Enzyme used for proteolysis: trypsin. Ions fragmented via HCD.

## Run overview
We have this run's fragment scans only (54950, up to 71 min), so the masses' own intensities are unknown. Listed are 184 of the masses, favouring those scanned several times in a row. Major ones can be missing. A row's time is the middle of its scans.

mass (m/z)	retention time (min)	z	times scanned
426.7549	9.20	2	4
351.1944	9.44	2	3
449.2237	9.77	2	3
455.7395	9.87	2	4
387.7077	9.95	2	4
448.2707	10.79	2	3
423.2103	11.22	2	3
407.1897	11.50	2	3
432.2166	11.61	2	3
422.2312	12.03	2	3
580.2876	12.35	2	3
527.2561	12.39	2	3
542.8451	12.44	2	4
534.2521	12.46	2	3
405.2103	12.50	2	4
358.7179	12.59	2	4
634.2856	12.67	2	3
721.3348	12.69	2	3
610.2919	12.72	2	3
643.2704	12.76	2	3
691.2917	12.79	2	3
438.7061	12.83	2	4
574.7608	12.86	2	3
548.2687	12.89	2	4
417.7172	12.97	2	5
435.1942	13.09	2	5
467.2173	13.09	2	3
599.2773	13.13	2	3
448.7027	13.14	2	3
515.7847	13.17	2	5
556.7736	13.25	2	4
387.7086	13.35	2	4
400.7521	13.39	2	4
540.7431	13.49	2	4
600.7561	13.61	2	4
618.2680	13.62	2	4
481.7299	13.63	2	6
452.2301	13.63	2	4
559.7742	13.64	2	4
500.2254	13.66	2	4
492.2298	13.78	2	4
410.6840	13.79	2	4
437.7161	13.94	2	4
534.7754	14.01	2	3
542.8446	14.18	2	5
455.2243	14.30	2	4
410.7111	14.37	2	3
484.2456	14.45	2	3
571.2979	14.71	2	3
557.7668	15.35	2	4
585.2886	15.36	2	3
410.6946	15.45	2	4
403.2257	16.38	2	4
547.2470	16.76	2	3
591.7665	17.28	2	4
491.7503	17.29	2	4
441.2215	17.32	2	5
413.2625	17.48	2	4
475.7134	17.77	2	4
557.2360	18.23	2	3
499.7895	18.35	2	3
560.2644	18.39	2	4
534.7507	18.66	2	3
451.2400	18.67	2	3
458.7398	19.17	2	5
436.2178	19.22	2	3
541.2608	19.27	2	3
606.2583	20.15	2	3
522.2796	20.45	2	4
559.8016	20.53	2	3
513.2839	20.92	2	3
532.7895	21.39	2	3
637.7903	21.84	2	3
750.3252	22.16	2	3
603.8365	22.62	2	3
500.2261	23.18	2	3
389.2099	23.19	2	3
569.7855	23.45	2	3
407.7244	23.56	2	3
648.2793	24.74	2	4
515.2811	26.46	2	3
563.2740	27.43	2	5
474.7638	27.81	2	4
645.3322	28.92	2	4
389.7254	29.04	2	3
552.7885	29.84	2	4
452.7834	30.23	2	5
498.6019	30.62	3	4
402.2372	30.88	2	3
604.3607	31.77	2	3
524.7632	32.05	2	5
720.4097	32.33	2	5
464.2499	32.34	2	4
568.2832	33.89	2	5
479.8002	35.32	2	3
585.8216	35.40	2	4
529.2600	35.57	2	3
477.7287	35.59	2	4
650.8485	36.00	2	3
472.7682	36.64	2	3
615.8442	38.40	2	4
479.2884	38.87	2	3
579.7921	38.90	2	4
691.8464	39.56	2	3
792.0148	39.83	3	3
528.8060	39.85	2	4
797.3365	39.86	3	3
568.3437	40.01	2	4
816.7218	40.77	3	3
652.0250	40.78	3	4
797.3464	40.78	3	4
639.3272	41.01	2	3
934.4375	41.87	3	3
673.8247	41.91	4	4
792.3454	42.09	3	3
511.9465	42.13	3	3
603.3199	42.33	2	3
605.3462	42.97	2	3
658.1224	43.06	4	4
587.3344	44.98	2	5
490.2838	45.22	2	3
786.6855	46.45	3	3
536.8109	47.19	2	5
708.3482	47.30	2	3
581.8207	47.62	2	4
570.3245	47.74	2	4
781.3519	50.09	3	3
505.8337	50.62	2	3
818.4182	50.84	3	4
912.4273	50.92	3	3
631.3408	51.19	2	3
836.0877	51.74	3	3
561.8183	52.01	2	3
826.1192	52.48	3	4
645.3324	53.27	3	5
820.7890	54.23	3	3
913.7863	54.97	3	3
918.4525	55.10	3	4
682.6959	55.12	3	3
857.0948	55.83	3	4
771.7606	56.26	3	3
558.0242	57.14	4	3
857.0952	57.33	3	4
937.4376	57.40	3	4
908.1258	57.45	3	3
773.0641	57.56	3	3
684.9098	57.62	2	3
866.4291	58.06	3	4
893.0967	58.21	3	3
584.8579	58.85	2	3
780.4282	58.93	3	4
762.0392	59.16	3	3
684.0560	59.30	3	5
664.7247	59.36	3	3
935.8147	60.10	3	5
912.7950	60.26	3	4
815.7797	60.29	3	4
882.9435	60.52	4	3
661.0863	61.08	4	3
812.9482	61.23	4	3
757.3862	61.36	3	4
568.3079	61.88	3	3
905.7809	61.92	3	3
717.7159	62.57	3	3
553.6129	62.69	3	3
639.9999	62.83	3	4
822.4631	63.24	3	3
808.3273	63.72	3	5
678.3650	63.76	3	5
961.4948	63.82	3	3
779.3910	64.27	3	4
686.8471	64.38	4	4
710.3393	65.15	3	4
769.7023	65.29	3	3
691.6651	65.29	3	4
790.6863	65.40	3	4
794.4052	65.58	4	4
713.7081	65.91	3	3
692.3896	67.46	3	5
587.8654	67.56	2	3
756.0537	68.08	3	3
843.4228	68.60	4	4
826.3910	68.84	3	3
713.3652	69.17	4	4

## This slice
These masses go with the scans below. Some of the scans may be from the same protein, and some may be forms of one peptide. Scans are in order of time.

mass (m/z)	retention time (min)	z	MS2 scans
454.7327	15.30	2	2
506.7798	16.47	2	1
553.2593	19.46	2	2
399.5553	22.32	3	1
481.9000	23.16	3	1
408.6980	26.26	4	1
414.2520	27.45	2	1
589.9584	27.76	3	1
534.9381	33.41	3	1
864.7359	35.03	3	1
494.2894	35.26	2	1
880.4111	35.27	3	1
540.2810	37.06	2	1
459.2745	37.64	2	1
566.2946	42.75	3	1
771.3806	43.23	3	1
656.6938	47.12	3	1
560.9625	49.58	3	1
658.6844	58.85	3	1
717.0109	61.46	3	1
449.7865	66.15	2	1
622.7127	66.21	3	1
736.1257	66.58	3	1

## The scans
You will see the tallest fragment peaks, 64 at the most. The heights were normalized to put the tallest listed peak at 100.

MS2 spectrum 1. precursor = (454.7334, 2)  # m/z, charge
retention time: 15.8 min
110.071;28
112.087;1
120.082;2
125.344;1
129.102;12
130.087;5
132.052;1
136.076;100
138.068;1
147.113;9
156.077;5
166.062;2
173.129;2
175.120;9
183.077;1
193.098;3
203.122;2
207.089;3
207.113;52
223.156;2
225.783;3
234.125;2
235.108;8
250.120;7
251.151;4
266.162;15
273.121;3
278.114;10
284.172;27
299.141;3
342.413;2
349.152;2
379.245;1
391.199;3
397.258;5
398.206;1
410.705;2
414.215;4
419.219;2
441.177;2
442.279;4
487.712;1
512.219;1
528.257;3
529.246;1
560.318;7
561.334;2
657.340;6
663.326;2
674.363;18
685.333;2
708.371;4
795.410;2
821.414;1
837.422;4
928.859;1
Candidate: AYNYIHK (almost certain)
Assigned peaks:
147.113	y1
284.172	y2
397.258	y3
560.318	y4
674.363	y5
837.422	y6
419.219	y6++
235.108	b2
349.152	b3
512.219	b4
129.102	y1-H2O
130.087	y1-NH3
266.162	y2-H2O
379.245	y3-H2O
657.340	y5-NH3
410.705	y6-NH3++
207.113	a2
223.156	int. IH-CO
250.120	int. YN-CO
251.151	int. IH
278.114	int. YN
391.199	int. NYI
414.215	int. YIH
441.177	int. YNY
528.257	int. NYIH
110.071	imm H
136.076	imm Y

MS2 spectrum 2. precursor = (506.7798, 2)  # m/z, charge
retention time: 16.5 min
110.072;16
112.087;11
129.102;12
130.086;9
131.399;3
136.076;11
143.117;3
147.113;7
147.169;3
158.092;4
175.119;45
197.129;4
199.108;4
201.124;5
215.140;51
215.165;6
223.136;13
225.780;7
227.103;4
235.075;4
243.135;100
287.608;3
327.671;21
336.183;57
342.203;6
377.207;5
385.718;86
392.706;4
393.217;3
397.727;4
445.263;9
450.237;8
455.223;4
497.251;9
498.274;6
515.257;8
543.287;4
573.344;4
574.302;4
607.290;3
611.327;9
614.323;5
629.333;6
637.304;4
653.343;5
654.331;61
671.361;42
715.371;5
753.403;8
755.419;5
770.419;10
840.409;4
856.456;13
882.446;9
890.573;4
Candidate: LEVPENRR (almost certain)
Assigned peaks:
175.119	y1
445.263	y3
574.302	y4
671.361	y5
336.183	y5++
770.419	y6
385.718	y6++
450.237	y7++
243.135	b2
342.203	b3
158.092	y1-NH3
653.343	y5-H2O
654.331	y5-NH3
327.671	y5-NH3++
753.403	y6-NH3
377.207	y6-NH3++
882.446	y7-NH3
215.140	a2
498.274	precursor-NH3++
197.129	int. VP
199.108	int. PE-CO
227.103	int. PE
497.251	int. PENR
112.087	imm R-NH3

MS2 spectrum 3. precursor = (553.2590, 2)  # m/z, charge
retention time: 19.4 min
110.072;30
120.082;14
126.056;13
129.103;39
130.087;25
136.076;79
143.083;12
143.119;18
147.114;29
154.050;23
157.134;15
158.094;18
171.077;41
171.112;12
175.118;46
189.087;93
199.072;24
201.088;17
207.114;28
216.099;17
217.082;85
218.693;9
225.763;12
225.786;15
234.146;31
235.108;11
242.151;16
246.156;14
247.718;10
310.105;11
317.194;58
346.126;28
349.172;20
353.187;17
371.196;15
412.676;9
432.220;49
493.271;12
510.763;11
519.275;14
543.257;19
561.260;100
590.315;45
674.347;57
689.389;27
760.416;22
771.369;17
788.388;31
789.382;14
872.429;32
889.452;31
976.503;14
Candidate: ESTNLEDAAR (almost certain)
Assigned peaks:
175.118	y1
246.156	y2
317.194	y3
432.220	y4
561.260	y5
674.347	y6
788.388	y7
217.082	b2
158.094	y1-NH3
543.257	y5-H2O
771.369	y7-NH3
199.072	b2-H2O
189.087	a2
143.083	int. AA
216.099	int. TN

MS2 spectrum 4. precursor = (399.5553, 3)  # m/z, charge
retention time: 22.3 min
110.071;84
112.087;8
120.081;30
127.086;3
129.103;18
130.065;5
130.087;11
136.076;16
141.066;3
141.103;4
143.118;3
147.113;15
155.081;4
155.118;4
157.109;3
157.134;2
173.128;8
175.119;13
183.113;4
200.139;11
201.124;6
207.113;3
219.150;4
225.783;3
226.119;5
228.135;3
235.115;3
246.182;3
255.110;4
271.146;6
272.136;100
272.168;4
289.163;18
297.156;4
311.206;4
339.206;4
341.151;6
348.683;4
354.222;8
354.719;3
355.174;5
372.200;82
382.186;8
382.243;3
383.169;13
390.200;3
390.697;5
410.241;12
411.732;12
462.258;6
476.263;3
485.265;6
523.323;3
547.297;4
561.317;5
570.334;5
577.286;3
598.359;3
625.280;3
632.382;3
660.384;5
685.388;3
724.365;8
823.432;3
Candidate: NLFDARPHVK (highly likely)
Assigned peaks:
147.113	y1
246.182	y2
354.222	y6++
411.732	y7++
485.265	y8++
228.135	b2
129.103	y1-H2O
130.087	y1-NH3
476.263	y8-H2O++
200.139	a2
462.258	int. ARPH
110.071	imm H
112.087	imm R-NH3
120.081	imm F

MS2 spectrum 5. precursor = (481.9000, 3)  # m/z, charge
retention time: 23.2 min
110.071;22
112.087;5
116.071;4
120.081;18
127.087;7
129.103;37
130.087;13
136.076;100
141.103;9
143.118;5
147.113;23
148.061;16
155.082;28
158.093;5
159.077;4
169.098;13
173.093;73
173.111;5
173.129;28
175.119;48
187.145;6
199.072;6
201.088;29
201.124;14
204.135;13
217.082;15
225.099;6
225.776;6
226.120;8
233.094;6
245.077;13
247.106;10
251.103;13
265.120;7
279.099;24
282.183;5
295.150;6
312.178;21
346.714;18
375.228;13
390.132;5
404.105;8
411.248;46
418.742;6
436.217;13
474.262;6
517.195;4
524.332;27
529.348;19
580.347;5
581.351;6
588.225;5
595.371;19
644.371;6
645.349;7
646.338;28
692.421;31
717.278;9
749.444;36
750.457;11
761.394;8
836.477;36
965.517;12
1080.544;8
Candidate: AEYDESGPAIVHR (almost certain)
Assigned peaks:
175.119	y1
312.178	y2
411.248	y3
524.332	y4
595.371	y5
692.421	y6
346.714	y6++
749.444	y7
375.228	y7++
836.477	y8
418.742	y8++
965.517	y9
1080.544	y10
201.088	b2
158.093	y1-NH3
295.150	y2-NH3
474.262	y9-H2O++
173.093	a2
127.087	int. GP-CO
141.103	int. PA-CO
155.082	int. GP
169.098	int. PA
199.072	int. ES-H2O
217.082	int. ES
226.120	int. GPA
245.077	int. DE
251.103	int. YD-CO
279.099	int. YD
282.183	int. PAI
110.071	imm H
112.087	imm R-NH3
136.076	imm Y

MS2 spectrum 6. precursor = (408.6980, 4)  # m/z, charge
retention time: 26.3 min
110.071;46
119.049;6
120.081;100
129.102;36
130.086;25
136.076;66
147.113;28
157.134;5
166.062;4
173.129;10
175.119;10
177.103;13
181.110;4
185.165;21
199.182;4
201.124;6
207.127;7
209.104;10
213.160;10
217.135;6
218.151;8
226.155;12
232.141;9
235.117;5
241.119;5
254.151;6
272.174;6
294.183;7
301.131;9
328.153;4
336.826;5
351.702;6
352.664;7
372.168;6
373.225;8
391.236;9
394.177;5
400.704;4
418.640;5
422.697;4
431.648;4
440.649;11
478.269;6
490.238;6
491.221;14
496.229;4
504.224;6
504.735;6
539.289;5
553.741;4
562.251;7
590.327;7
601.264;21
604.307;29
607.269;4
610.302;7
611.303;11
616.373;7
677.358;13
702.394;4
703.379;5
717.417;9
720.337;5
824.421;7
Candidate: YHAHYTPHFSPFK (almost certain)
Assigned peaks:
147.113	y1
294.183	y2
391.236	y3
478.269	y4
490.238	y12+++
301.131	b2
372.168	b3
504.224	b8++
129.102	y1-H2O
130.086	y1-NH3
373.225	y3-H2O
491.221	b4-H2O
181.110	int. HA-CO
209.104	int. HA
110.071	imm H
120.081	imm F
136.076	imm Y

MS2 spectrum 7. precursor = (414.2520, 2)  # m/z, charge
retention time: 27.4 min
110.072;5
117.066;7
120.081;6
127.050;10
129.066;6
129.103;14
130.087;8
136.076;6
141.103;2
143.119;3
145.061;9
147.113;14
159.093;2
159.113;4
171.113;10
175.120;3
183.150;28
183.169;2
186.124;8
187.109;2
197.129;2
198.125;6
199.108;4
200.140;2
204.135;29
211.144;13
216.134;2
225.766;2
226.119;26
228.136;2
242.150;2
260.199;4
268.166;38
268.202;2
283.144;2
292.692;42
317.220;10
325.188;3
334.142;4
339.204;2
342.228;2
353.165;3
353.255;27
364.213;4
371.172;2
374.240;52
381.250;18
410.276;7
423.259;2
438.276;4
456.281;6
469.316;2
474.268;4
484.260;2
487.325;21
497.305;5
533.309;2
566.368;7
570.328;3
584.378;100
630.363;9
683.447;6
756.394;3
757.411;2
Candidate: GSVPIGIGK (almost certain)
Assigned peaks:
147.113	y1
204.135	y2
317.220	y3
374.240	y4
487.325	y5
584.378	y6
292.692	y6++
683.447	y7
342.228	y7++
145.061	b2
129.103	y1-H2O
130.087	y1-NH3
186.124	y2-H2O
187.109	y2-NH3
127.050	b2-H2O
226.119	b3-H2O
117.066	a2
216.134	a3
143.119	int. IG-CO
171.113	int. IG
183.150	int. PI-CO
197.129	int. VP
211.144	int. PI
228.136	int. GIG
268.166	int. PIG
381.250	int. PIGI
438.276	int. PIGIG

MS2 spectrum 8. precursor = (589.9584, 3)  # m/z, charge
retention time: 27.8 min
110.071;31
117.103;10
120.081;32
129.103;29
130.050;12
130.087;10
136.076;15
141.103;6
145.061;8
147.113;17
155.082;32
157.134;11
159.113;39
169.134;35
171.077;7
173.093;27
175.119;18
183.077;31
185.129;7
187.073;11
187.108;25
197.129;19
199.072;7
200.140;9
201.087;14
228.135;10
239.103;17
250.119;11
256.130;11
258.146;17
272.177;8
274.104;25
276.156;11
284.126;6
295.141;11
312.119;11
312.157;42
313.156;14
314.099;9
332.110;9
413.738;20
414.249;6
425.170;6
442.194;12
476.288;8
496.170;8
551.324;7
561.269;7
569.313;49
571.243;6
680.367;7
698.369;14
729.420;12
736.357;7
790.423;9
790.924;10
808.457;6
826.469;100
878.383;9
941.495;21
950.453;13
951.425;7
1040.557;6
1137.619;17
Candidate: EAESDVPVDPPKVEEK (almost certain)
Assigned peaks:
147.113	y1
276.156	y2
729.420	y6
826.469	y7
413.738	y7++
941.495	y8
1040.557	y9
1137.619	y10
569.313	y10++
201.087	b2
129.103	y1-H2O
130.087	y1-NH3
258.146	y2-H2O
808.457	y7-H2O
183.077	b2-H2O
312.119	b3-H2O
173.093	a2
312.157	int. DVP
314.099	int. ESD-H2O
332.110	int. ESD
551.324	int. PPKVE
680.367	int. PPKVEE

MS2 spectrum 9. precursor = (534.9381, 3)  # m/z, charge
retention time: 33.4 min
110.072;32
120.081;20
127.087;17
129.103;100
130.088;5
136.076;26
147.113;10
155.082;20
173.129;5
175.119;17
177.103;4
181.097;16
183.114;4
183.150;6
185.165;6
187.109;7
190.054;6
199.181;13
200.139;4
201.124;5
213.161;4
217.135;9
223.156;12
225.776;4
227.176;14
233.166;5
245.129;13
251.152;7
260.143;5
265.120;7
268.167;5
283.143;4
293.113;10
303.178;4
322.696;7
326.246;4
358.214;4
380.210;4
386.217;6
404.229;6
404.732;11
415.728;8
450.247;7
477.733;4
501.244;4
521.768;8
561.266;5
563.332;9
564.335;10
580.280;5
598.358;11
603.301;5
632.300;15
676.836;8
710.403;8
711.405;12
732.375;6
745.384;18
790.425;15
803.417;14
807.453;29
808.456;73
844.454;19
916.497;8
Candidate: HLFYPDADALRER (highly likely)
Assigned peaks:
175.119	y1
322.696	y5++
380.210	y6++
415.728	y7++
521.768	y9++
603.301	y10++
676.836	y11++
251.152	b2
223.156	a2
110.072	imm H
120.081	imm F
136.076	imm Y
Probable second peptide in the scan: GPLADEVLEK (2+), giving y1 147.113, b2 155.082, b3 268.167, y6 732.375, y7 803.417, y8 916.497

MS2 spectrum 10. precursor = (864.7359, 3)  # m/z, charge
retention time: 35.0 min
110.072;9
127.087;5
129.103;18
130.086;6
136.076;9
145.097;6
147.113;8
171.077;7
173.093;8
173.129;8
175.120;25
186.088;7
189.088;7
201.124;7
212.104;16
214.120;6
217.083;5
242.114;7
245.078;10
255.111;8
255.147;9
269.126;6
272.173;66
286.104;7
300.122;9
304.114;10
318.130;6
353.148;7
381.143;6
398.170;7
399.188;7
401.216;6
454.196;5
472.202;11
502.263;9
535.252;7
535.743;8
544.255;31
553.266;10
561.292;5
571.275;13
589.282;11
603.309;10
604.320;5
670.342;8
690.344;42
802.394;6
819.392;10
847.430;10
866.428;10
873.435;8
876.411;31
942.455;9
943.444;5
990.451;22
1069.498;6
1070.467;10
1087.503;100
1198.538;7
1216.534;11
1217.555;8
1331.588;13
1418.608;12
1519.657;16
Candidate: ATSETVVNASITSDEPNGESTTEPR (almost certain)
Assigned peaks:
175.120	y1
272.173	y2
401.216	y3
502.263	y4
603.309	y5
690.344	y6
819.392	y7
876.411	y8
990.451	y9
1087.503	y10
544.255	y10++
1418.608	y13
1519.657	y14
173.093	b2
589.282	b6
802.394	b8
873.435	b9
255.147	y2-NH3
1069.498	y10-H2O
535.252	y10-H2O++
535.743	y10-NH3++
1198.538	y11-H2O
242.114	b3-H2O
472.202	b5-H2O
571.275	b6-H2O
670.342	b7-H2O
942.455	b10-H2O
943.444	b10-NH3
145.097	a2
561.292	a6
171.077	int. TS-H2O
173.129	int. TV-CO
186.088	int. NA
189.088	int. TS
201.124	int. TV
212.104	int. PN
214.120	int. VN
217.083	int. SE
245.078	int. DE
269.126	int. PNG
286.104	int. TSD-H2O
300.122	int. TSE-H2O
304.114	int. TSD
318.130	int. TSE
398.170	int. EPNG

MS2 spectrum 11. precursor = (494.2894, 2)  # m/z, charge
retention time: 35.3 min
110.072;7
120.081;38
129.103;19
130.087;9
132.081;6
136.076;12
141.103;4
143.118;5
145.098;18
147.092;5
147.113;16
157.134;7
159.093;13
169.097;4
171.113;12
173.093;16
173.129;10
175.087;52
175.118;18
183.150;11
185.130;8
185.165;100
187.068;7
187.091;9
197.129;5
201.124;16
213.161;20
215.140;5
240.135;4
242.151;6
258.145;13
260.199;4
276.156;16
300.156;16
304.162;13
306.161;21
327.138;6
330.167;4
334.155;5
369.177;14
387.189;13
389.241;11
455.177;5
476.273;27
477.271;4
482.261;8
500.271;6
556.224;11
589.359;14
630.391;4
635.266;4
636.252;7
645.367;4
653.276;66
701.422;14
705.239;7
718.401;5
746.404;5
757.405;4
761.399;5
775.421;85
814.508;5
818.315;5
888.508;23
Candidate: VLGEISLEK (almost certain)
Assigned peaks:
147.113	y1
276.156	y2
389.241	y3
476.273	y4
589.359	y5
718.401	y6
775.421	y7
888.508	y8
213.161	b2
129.103	y1-H2O
130.087	y1-NH3
258.145	y2-H2O
757.405	y7-H2O
185.165	a2
300.156	int. LGE
330.167	int. EIS
387.189	int. GEIS

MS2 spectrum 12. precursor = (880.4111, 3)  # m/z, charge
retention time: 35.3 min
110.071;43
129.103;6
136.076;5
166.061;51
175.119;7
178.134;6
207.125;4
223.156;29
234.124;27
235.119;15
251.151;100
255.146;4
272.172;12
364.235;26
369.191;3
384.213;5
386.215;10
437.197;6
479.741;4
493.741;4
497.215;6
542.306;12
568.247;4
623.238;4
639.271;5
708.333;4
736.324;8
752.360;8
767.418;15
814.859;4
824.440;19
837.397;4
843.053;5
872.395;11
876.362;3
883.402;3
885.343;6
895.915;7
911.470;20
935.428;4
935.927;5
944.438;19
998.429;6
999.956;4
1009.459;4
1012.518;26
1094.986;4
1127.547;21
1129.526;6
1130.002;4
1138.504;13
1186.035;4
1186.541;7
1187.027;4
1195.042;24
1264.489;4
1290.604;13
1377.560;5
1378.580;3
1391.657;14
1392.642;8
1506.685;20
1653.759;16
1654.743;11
Candidate: IHLSGDEPHFDTYDTSGPQGVNPR (almost certain)
Assigned peaks:
175.119	y1
272.172	y2
386.215	y3
542.306	y5
767.418	y7
384.213	y7++
824.440	y8
911.470	y9
1012.518	y10
1127.547	y11
1290.604	y12
1391.657	y13
1506.685	y14
1653.759	y15
895.915	y16++
944.438	y17++
1094.986	y20++
1138.504	y21++
1195.042	y22++
251.151	b2
364.235	b3
752.360	b7
493.741	b9++
255.146	y2-NH3
369.191	y3-NH3
935.428	y17-H2O++
935.927	y17-NH3++
999.956	y18-H2O++
1186.035	y22-H2O++
223.156	a2
207.125	int. PH-CO
235.119	int. PH
497.215	int. PHFD
110.071	imm H
136.076	imm Y
1186.541	y22-H2O++ 13C

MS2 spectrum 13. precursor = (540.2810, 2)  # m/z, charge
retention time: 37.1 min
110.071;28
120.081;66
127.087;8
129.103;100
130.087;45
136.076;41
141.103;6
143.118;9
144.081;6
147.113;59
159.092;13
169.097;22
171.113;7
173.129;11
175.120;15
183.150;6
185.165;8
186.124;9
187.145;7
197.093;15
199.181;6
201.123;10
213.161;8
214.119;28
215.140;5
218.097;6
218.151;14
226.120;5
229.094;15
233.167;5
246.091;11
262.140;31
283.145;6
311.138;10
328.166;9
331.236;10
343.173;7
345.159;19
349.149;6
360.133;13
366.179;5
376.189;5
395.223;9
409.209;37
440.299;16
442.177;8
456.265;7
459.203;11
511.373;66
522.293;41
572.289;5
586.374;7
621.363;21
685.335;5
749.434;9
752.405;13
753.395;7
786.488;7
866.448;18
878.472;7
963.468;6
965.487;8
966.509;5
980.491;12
Candidate: VNNMVLFDK (almost certain)
Assigned peaks:
147.113	y1
262.140	y2
409.209	y3
522.293	y4
621.363	y5
752.405	y6
866.448	y7
980.491	y8
214.119	b2
328.166	b3
459.203	b4
129.103	y1-H2O
130.087	y1-NH3
963.468	y8-NH3
197.093	b2-NH3
311.138	b3-NH3
442.177	b4-NH3
186.124	a2
185.165	int. VL-CO
213.161	int. VL
218.097	int. NM-CO
229.094	int. NN
246.091	int. NM
345.159	int. NMV
360.133	int. NNM
376.189	int. LFD
120.081	imm F

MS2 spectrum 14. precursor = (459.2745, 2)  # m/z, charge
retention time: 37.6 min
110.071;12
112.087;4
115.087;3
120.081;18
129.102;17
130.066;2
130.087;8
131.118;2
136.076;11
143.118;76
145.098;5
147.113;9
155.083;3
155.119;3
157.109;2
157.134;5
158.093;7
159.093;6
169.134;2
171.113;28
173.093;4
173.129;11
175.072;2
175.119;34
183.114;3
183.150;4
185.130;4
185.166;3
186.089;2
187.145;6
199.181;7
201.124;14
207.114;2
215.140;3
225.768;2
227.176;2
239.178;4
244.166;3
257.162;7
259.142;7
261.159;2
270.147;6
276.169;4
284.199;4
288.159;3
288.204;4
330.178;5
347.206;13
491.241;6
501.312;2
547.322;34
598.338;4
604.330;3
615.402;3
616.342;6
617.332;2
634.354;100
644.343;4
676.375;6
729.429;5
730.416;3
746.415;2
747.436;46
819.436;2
Candidate: GLLSSLATR (highly likely)
Assigned peaks:
175.119	y1
276.169	y2
347.206	y3
547.322	y5
634.354	y6
747.436	y7
171.113	b2
284.199	b3
157.109	y1-H2O
158.093	y1-NH3
259.142	y2-NH3
330.178	y3-NH3
616.342	y6-H2O
617.332	y6-NH3
729.429	y7-H2O
730.416	y7-NH3
143.118	a2
145.098	int. AT-CO
155.083	int. AT-H2O
157.134	int. LA-CO
173.093	int. AT
173.129	int. LS-CO
175.072	int. SS
183.114	int. LS-H2O
185.130	int. LA
199.181	int. LL-CO
201.124	int. LS
227.176	int. LL
112.087	imm R-NH3

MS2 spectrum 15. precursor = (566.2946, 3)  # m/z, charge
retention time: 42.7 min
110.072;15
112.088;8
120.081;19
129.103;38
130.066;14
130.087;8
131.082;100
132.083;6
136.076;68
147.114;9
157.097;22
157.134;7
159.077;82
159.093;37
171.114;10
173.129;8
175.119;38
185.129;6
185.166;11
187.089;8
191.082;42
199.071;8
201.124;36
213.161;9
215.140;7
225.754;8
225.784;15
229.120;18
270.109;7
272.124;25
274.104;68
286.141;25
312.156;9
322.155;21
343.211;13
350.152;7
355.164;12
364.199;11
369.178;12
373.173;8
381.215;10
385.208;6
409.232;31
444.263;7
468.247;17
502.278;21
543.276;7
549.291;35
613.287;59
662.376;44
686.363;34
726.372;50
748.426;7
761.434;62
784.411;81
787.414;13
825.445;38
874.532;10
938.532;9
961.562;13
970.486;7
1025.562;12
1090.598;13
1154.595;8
Candidate: SADLGVESIVIGM(+15.99)PHR (almost certain)
Assigned peaks:
175.119	y1
409.232	y3
613.287	y5
726.372	y6
825.445	y7
938.532	y8
1025.562	y9
1154.595	y10
159.077	b2
274.104	b3
543.276	b6
549.291	y5-CH4SO
662.376	y6-CH4SO
874.532	y8-CH4SO
961.562	y9-CH4SO
1090.598	y10-CH4SO
369.178	b4-H2O
131.082	a2
286.141	int. DLG
373.173	int. GVES
385.208	int. DLGV
110.072	imm H
112.088	imm R-NH3

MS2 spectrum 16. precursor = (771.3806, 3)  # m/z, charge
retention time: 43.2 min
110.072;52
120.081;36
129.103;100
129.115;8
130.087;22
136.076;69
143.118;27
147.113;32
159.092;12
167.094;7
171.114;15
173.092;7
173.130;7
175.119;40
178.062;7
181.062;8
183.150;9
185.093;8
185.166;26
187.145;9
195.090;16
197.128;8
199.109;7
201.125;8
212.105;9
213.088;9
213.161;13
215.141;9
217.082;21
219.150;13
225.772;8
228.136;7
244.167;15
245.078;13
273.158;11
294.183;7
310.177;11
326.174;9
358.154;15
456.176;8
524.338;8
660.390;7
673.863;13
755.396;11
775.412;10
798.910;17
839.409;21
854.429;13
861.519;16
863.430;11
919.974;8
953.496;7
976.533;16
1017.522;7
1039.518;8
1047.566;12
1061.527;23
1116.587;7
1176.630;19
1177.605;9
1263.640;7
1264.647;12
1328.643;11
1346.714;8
Candidate: DEQTLESYGLEADHTVHLVR (almost certain)
Assigned peaks:
175.119	y1
524.338	y4
976.533	y8
1047.566	y9
1346.714	y12
673.863	y12++
755.396	y13++
798.910	y14++
863.430	y15++
919.974	y16++
245.078	b2
854.429	y15-H2O++
456.176	b4-H2O
217.082	a2
110.072	imm H
129.115	imm R
136.076	imm Y

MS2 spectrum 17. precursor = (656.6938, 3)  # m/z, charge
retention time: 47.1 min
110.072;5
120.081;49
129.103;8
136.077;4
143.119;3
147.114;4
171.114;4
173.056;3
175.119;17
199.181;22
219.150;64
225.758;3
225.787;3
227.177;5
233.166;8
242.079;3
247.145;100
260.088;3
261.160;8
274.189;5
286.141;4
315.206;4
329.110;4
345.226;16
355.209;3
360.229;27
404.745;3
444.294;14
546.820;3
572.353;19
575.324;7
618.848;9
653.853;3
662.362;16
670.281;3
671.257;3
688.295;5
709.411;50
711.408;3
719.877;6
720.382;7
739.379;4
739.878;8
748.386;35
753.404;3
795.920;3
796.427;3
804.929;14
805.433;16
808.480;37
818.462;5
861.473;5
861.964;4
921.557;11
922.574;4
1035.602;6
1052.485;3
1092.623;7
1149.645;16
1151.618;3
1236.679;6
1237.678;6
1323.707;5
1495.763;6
Candidate: VFLIGDSSGGNIVHQVAVR (almost certain)
Assigned peaks:
175.119	y1
274.189	y2
345.226	y3
444.294	y4
572.353	y5
709.411	y6
355.209	y6++
808.480	y7
404.745	y7++
921.557	y8
1035.602	y9
1092.623	y10
546.820	y10++
1149.645	y11
575.324	y11++
1236.679	y12
618.848	y12++
1323.707	y13
662.362	y13++
719.877	y14++
1495.763	y15
748.386	y15++
804.929	y16++
861.473	y17++
247.145	b2
360.229	b3
653.853	y13-NH3++
739.379	y15-H2O++
739.878	y15-NH3++
795.920	y16-H2O++
219.150	a2
143.119	int. IG-CO
171.114	int. IG
173.056	int. GD
199.181	int. LI-CO
227.177	int. LI
233.166	int. FL-CO
242.079	int. GDS-H2O
260.088	int. GDS
261.160	int. FL
286.141	int. IGD
110.072	imm H
120.081	imm F
720.382	y14++ 13C
796.427	y16-H2O++ 13C
805.433	y16++ 13C
1237.678	y12 13C

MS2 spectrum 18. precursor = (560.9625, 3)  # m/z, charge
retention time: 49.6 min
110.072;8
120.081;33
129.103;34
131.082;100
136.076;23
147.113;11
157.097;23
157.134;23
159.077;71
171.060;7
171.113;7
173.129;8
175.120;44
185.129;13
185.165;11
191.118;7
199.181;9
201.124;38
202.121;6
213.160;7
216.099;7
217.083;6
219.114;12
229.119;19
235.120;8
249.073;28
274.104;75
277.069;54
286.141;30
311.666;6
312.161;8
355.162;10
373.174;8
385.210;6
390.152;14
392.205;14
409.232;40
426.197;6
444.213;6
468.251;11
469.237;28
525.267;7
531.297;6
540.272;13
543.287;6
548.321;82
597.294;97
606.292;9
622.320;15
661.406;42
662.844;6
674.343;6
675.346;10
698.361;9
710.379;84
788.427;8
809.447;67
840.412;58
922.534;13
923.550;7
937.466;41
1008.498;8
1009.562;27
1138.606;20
Compared with scan 15, this peptide measures about 16.00 Da lighter. Shared peaks include that scan's b2, b3, y1 and y3. Shifted by that mass: scan 15's y5 to 597.294, y6 to 710.379, y7 to 809.447, y8 to 922.534, y9 to 1009.562.
Candidate: SADLGVESIVIGMPHR (almost certain)
Assigned peaks:
175.120	y1
409.232	y3
540.272	y4
597.294	y5
710.379	y6
809.447	y7
922.534	y8
1009.562	y9
1138.606	y10
159.077	b2
274.104	b3
444.213	b5
392.205	y3-NH3
788.427	y15-H2O++
426.197	b5-H2O
525.267	b6-H2O
131.082	a2
129.103	int. GV-CO
157.097	int. GV
171.113	int. LG
173.129	int. SI-CO
185.165	int. IV-CO
201.124	int. SI
213.160	int. IV
217.083	int. ES
229.119	int. DL
235.120	int. PH
286.141	int. DLG
373.174	int. GVES
385.210	int. DLGV
110.072	imm H

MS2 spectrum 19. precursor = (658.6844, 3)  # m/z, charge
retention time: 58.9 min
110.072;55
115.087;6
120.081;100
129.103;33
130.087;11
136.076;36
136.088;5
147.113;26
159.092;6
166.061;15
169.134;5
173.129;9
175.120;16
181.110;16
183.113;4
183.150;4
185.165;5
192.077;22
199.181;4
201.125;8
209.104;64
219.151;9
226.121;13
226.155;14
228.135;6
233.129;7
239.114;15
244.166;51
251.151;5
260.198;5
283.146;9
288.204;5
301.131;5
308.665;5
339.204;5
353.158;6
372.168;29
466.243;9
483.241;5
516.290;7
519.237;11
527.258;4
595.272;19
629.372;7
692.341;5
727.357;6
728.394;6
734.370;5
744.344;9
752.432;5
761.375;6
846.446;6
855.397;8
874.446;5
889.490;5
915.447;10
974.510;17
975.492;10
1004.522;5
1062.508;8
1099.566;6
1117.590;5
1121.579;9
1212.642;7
Candidate: AHYFPQILDHFTFLPK (highly likely)
Assigned peaks:
147.113	y1
244.166	y2
752.432	y6
889.490	y7
1004.522	y8
1117.590	y9
728.394	y12++
209.104	b2
372.168	b3
519.237	b4
744.344	b6
129.103	y1-H2O
130.087	y1-NH3
226.155	y2-H2O
727.357	b12-NH3++
181.110	a2
226.121	int. PQ
301.131	int. HY
339.204	int. PQI
110.072	imm H
120.081	imm F
136.076	imm Y

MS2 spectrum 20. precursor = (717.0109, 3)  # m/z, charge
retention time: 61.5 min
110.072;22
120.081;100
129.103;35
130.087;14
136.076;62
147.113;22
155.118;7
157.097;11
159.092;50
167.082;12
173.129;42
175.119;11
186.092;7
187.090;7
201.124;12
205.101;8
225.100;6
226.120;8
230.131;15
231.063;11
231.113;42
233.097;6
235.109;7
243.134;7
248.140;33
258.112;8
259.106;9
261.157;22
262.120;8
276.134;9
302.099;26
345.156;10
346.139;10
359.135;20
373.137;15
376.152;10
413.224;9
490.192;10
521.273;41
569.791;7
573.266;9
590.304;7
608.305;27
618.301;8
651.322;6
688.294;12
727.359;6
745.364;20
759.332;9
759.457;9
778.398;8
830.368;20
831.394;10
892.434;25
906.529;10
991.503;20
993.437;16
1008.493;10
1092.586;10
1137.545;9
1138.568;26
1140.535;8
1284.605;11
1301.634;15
Candidate: QFSIDDAAYFVFHSPYNK (highly likely)
Assigned peaks:
147.113	y1
261.157	y2
521.273	y4
608.305	y5
745.364	y6
892.434	y7
991.503	y8
1138.568	y9
569.791	y9++
1301.634	y10
651.322	y10++
276.134	b2
129.103	y1-H2O
130.087	y1-NH3
727.359	y6-H2O
1284.605	y10-NH3
259.106	b2-NH3
345.156	b3-H2O
346.139	b3-NH3
573.266	b5-H2O
688.294	b6-H2O
759.332	b7-H2O
830.368	b8-H2O
993.437	b9-H2O
248.140	a2
173.129	int. SI-CO
201.124	int. SI
225.100	int. HS
231.063	int. DD
235.109	int. FS
302.099	int. DDA
373.137	int. DDAA
110.072	imm H
120.081	imm F
136.076	imm Y

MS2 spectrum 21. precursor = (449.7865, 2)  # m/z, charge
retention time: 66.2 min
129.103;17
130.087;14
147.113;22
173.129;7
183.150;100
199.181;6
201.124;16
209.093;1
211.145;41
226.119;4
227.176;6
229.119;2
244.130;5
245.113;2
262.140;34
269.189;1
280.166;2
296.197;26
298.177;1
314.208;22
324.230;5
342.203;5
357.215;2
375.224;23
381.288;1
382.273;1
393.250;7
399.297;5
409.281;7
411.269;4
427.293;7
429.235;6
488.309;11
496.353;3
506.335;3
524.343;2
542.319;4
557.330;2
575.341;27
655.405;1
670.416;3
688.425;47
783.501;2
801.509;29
Candidate: PLLSLLDK (more likely than not) / PLLSLIDK (less likely)
Assigned peaks (top candidate):
147.113	y1
262.140	y2
375.224	y3
488.309	y4
575.341	y5
688.425	y6
801.509	y7
211.145	b2
324.230	b3
524.343	b5
129.103	y1-H2O
130.087	y1-NH3
244.130	y2-H2O
245.113	y2-NH3
357.215	y3-H2O
557.330	y5-H2O
670.416	y6-H2O
783.501	y7-H2O
393.250	b4-H2O
506.335	b5-H2O
183.150	a2
496.353	a5
173.129	int. LS-CO
199.181	int. LL-CO
201.124	int. LS
227.176	int. LL
229.119	int. LD
296.197	int. LLS-H2O
314.208	int. LLS
342.203	int. LLD
427.293	int. LLSL
429.235	int. SLLD

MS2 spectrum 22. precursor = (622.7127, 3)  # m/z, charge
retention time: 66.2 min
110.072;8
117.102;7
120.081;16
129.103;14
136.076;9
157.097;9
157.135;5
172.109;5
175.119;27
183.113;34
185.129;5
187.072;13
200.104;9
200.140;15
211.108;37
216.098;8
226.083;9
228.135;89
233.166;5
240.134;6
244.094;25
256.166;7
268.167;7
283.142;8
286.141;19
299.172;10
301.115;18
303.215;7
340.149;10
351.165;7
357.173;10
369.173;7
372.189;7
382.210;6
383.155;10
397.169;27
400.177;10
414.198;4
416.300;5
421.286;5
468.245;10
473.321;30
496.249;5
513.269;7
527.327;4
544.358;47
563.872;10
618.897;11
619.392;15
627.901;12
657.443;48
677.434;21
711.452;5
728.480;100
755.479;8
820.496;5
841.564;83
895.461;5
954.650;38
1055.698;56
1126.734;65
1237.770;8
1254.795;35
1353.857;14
Candidate: LNEGVVQATLLALAGLKR (almost certain)
Assigned peaks:
175.119	y1
303.215	y2
416.300	y3
473.321	y4
544.358	y5
657.443	y6
728.480	y7
841.564	y8
421.286	y8++
954.650	y9
1055.698	y10
1126.734	y11
563.872	y11++
1254.795	y12
627.901	y12++
1353.857	y13
677.434	y13++
755.479	y15++
228.135	b2
414.198	b4
513.269	b5
527.327	y5-NH3
711.452	y7-NH3
1237.770	y12-NH3
618.897	y12-H2O++
619.392	y12-NH3++
211.108	b2-NH3
340.149	b3-NH3
397.169	b4-NH3
895.461	b9-NH3
200.140	a2
129.103	int. GV-CO
157.097	int. GV
157.135	int. LA-CO
172.109	int. QA-CO
185.129	int. LA
187.072	int. EG
200.104	int. QA
216.098	int. NE-CO
226.083	int. NE-H2O
244.094	int. NE
256.166	int. GVV
286.141	int. EGV
299.172	int. VQA
301.115	int. NEG

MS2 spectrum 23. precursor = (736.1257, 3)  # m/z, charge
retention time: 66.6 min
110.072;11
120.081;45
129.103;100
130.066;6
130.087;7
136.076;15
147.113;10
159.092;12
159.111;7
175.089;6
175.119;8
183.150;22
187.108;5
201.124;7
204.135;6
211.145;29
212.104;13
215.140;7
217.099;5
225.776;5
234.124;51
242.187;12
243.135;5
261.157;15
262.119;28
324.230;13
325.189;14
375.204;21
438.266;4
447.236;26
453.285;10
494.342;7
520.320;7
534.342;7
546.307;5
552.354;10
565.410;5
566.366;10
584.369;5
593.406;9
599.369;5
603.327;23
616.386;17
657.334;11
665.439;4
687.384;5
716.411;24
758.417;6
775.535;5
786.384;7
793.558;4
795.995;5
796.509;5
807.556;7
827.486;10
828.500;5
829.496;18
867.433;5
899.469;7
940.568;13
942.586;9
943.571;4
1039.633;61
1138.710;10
Candidate: NFLKLPNIKVPLILGVWGGK (highly likely)
Assigned peaks:
147.113	y1
204.135	y2
261.157	y3
447.236	y4
546.307	y5
603.327	y6
716.411	y7
829.496	y8
942.586	y9
1039.633	y10
520.320	y10++
1138.710	y11
795.995	y15++
262.119	b2
375.204	b3
616.386	b5
827.486	b7
940.568	b8
584.369	b10++
129.103	y1-H2O
130.087	y1-NH3
187.108	y2-NH3
234.124	a2
183.150	int. LP-CO
211.145	int. LP
212.104	int. PN
242.187	int. LK
324.230	int. PLI
325.189	int. LPN
453.285	int. KLPN
552.354	int. PNIKV
593.406	int. PLILGV
120.081	imm F
159.092	imm W

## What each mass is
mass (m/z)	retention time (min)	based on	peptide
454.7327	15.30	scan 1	AYNYIHK
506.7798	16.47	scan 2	LEVPENRR
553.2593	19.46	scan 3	ESTNLEDAAR
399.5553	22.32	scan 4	NLFDARPHVK
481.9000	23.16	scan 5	AEYDESGPAIVHR
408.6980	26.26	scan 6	YHAHYTPHFSPFK
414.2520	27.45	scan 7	GSVPIGIGK
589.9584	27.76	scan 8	EAESDVPVDPPKVEEK
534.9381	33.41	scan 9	HLFYPDADALRER
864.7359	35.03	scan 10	ATSETVVNASITSDEPNGESTTEPR
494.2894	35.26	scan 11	VLGEISLEK
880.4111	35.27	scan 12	IHLSGDEPHFDTYDTSGPQGVNPR
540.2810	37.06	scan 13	VNNMVLFDK
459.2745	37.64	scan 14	GLLSSLATR
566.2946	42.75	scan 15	SADLGVESIVIGM(+15.99)PHR
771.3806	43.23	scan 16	DEQTLESYGLEADHTVHLVR
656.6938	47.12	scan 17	VFLIGDSSGGNIVHQVAVR
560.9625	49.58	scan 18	SADLGVESIVIGMPHR
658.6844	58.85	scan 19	AHYFPQILDHFTFLPK
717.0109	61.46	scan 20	QFSIDDAAYFVFHSPYNK
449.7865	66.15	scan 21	PLLSLLDK (I or L uncertain)
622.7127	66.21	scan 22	LNEGVVQATLLALAGLKR
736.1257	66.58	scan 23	NFLKLPNIKVPLILGVWGGK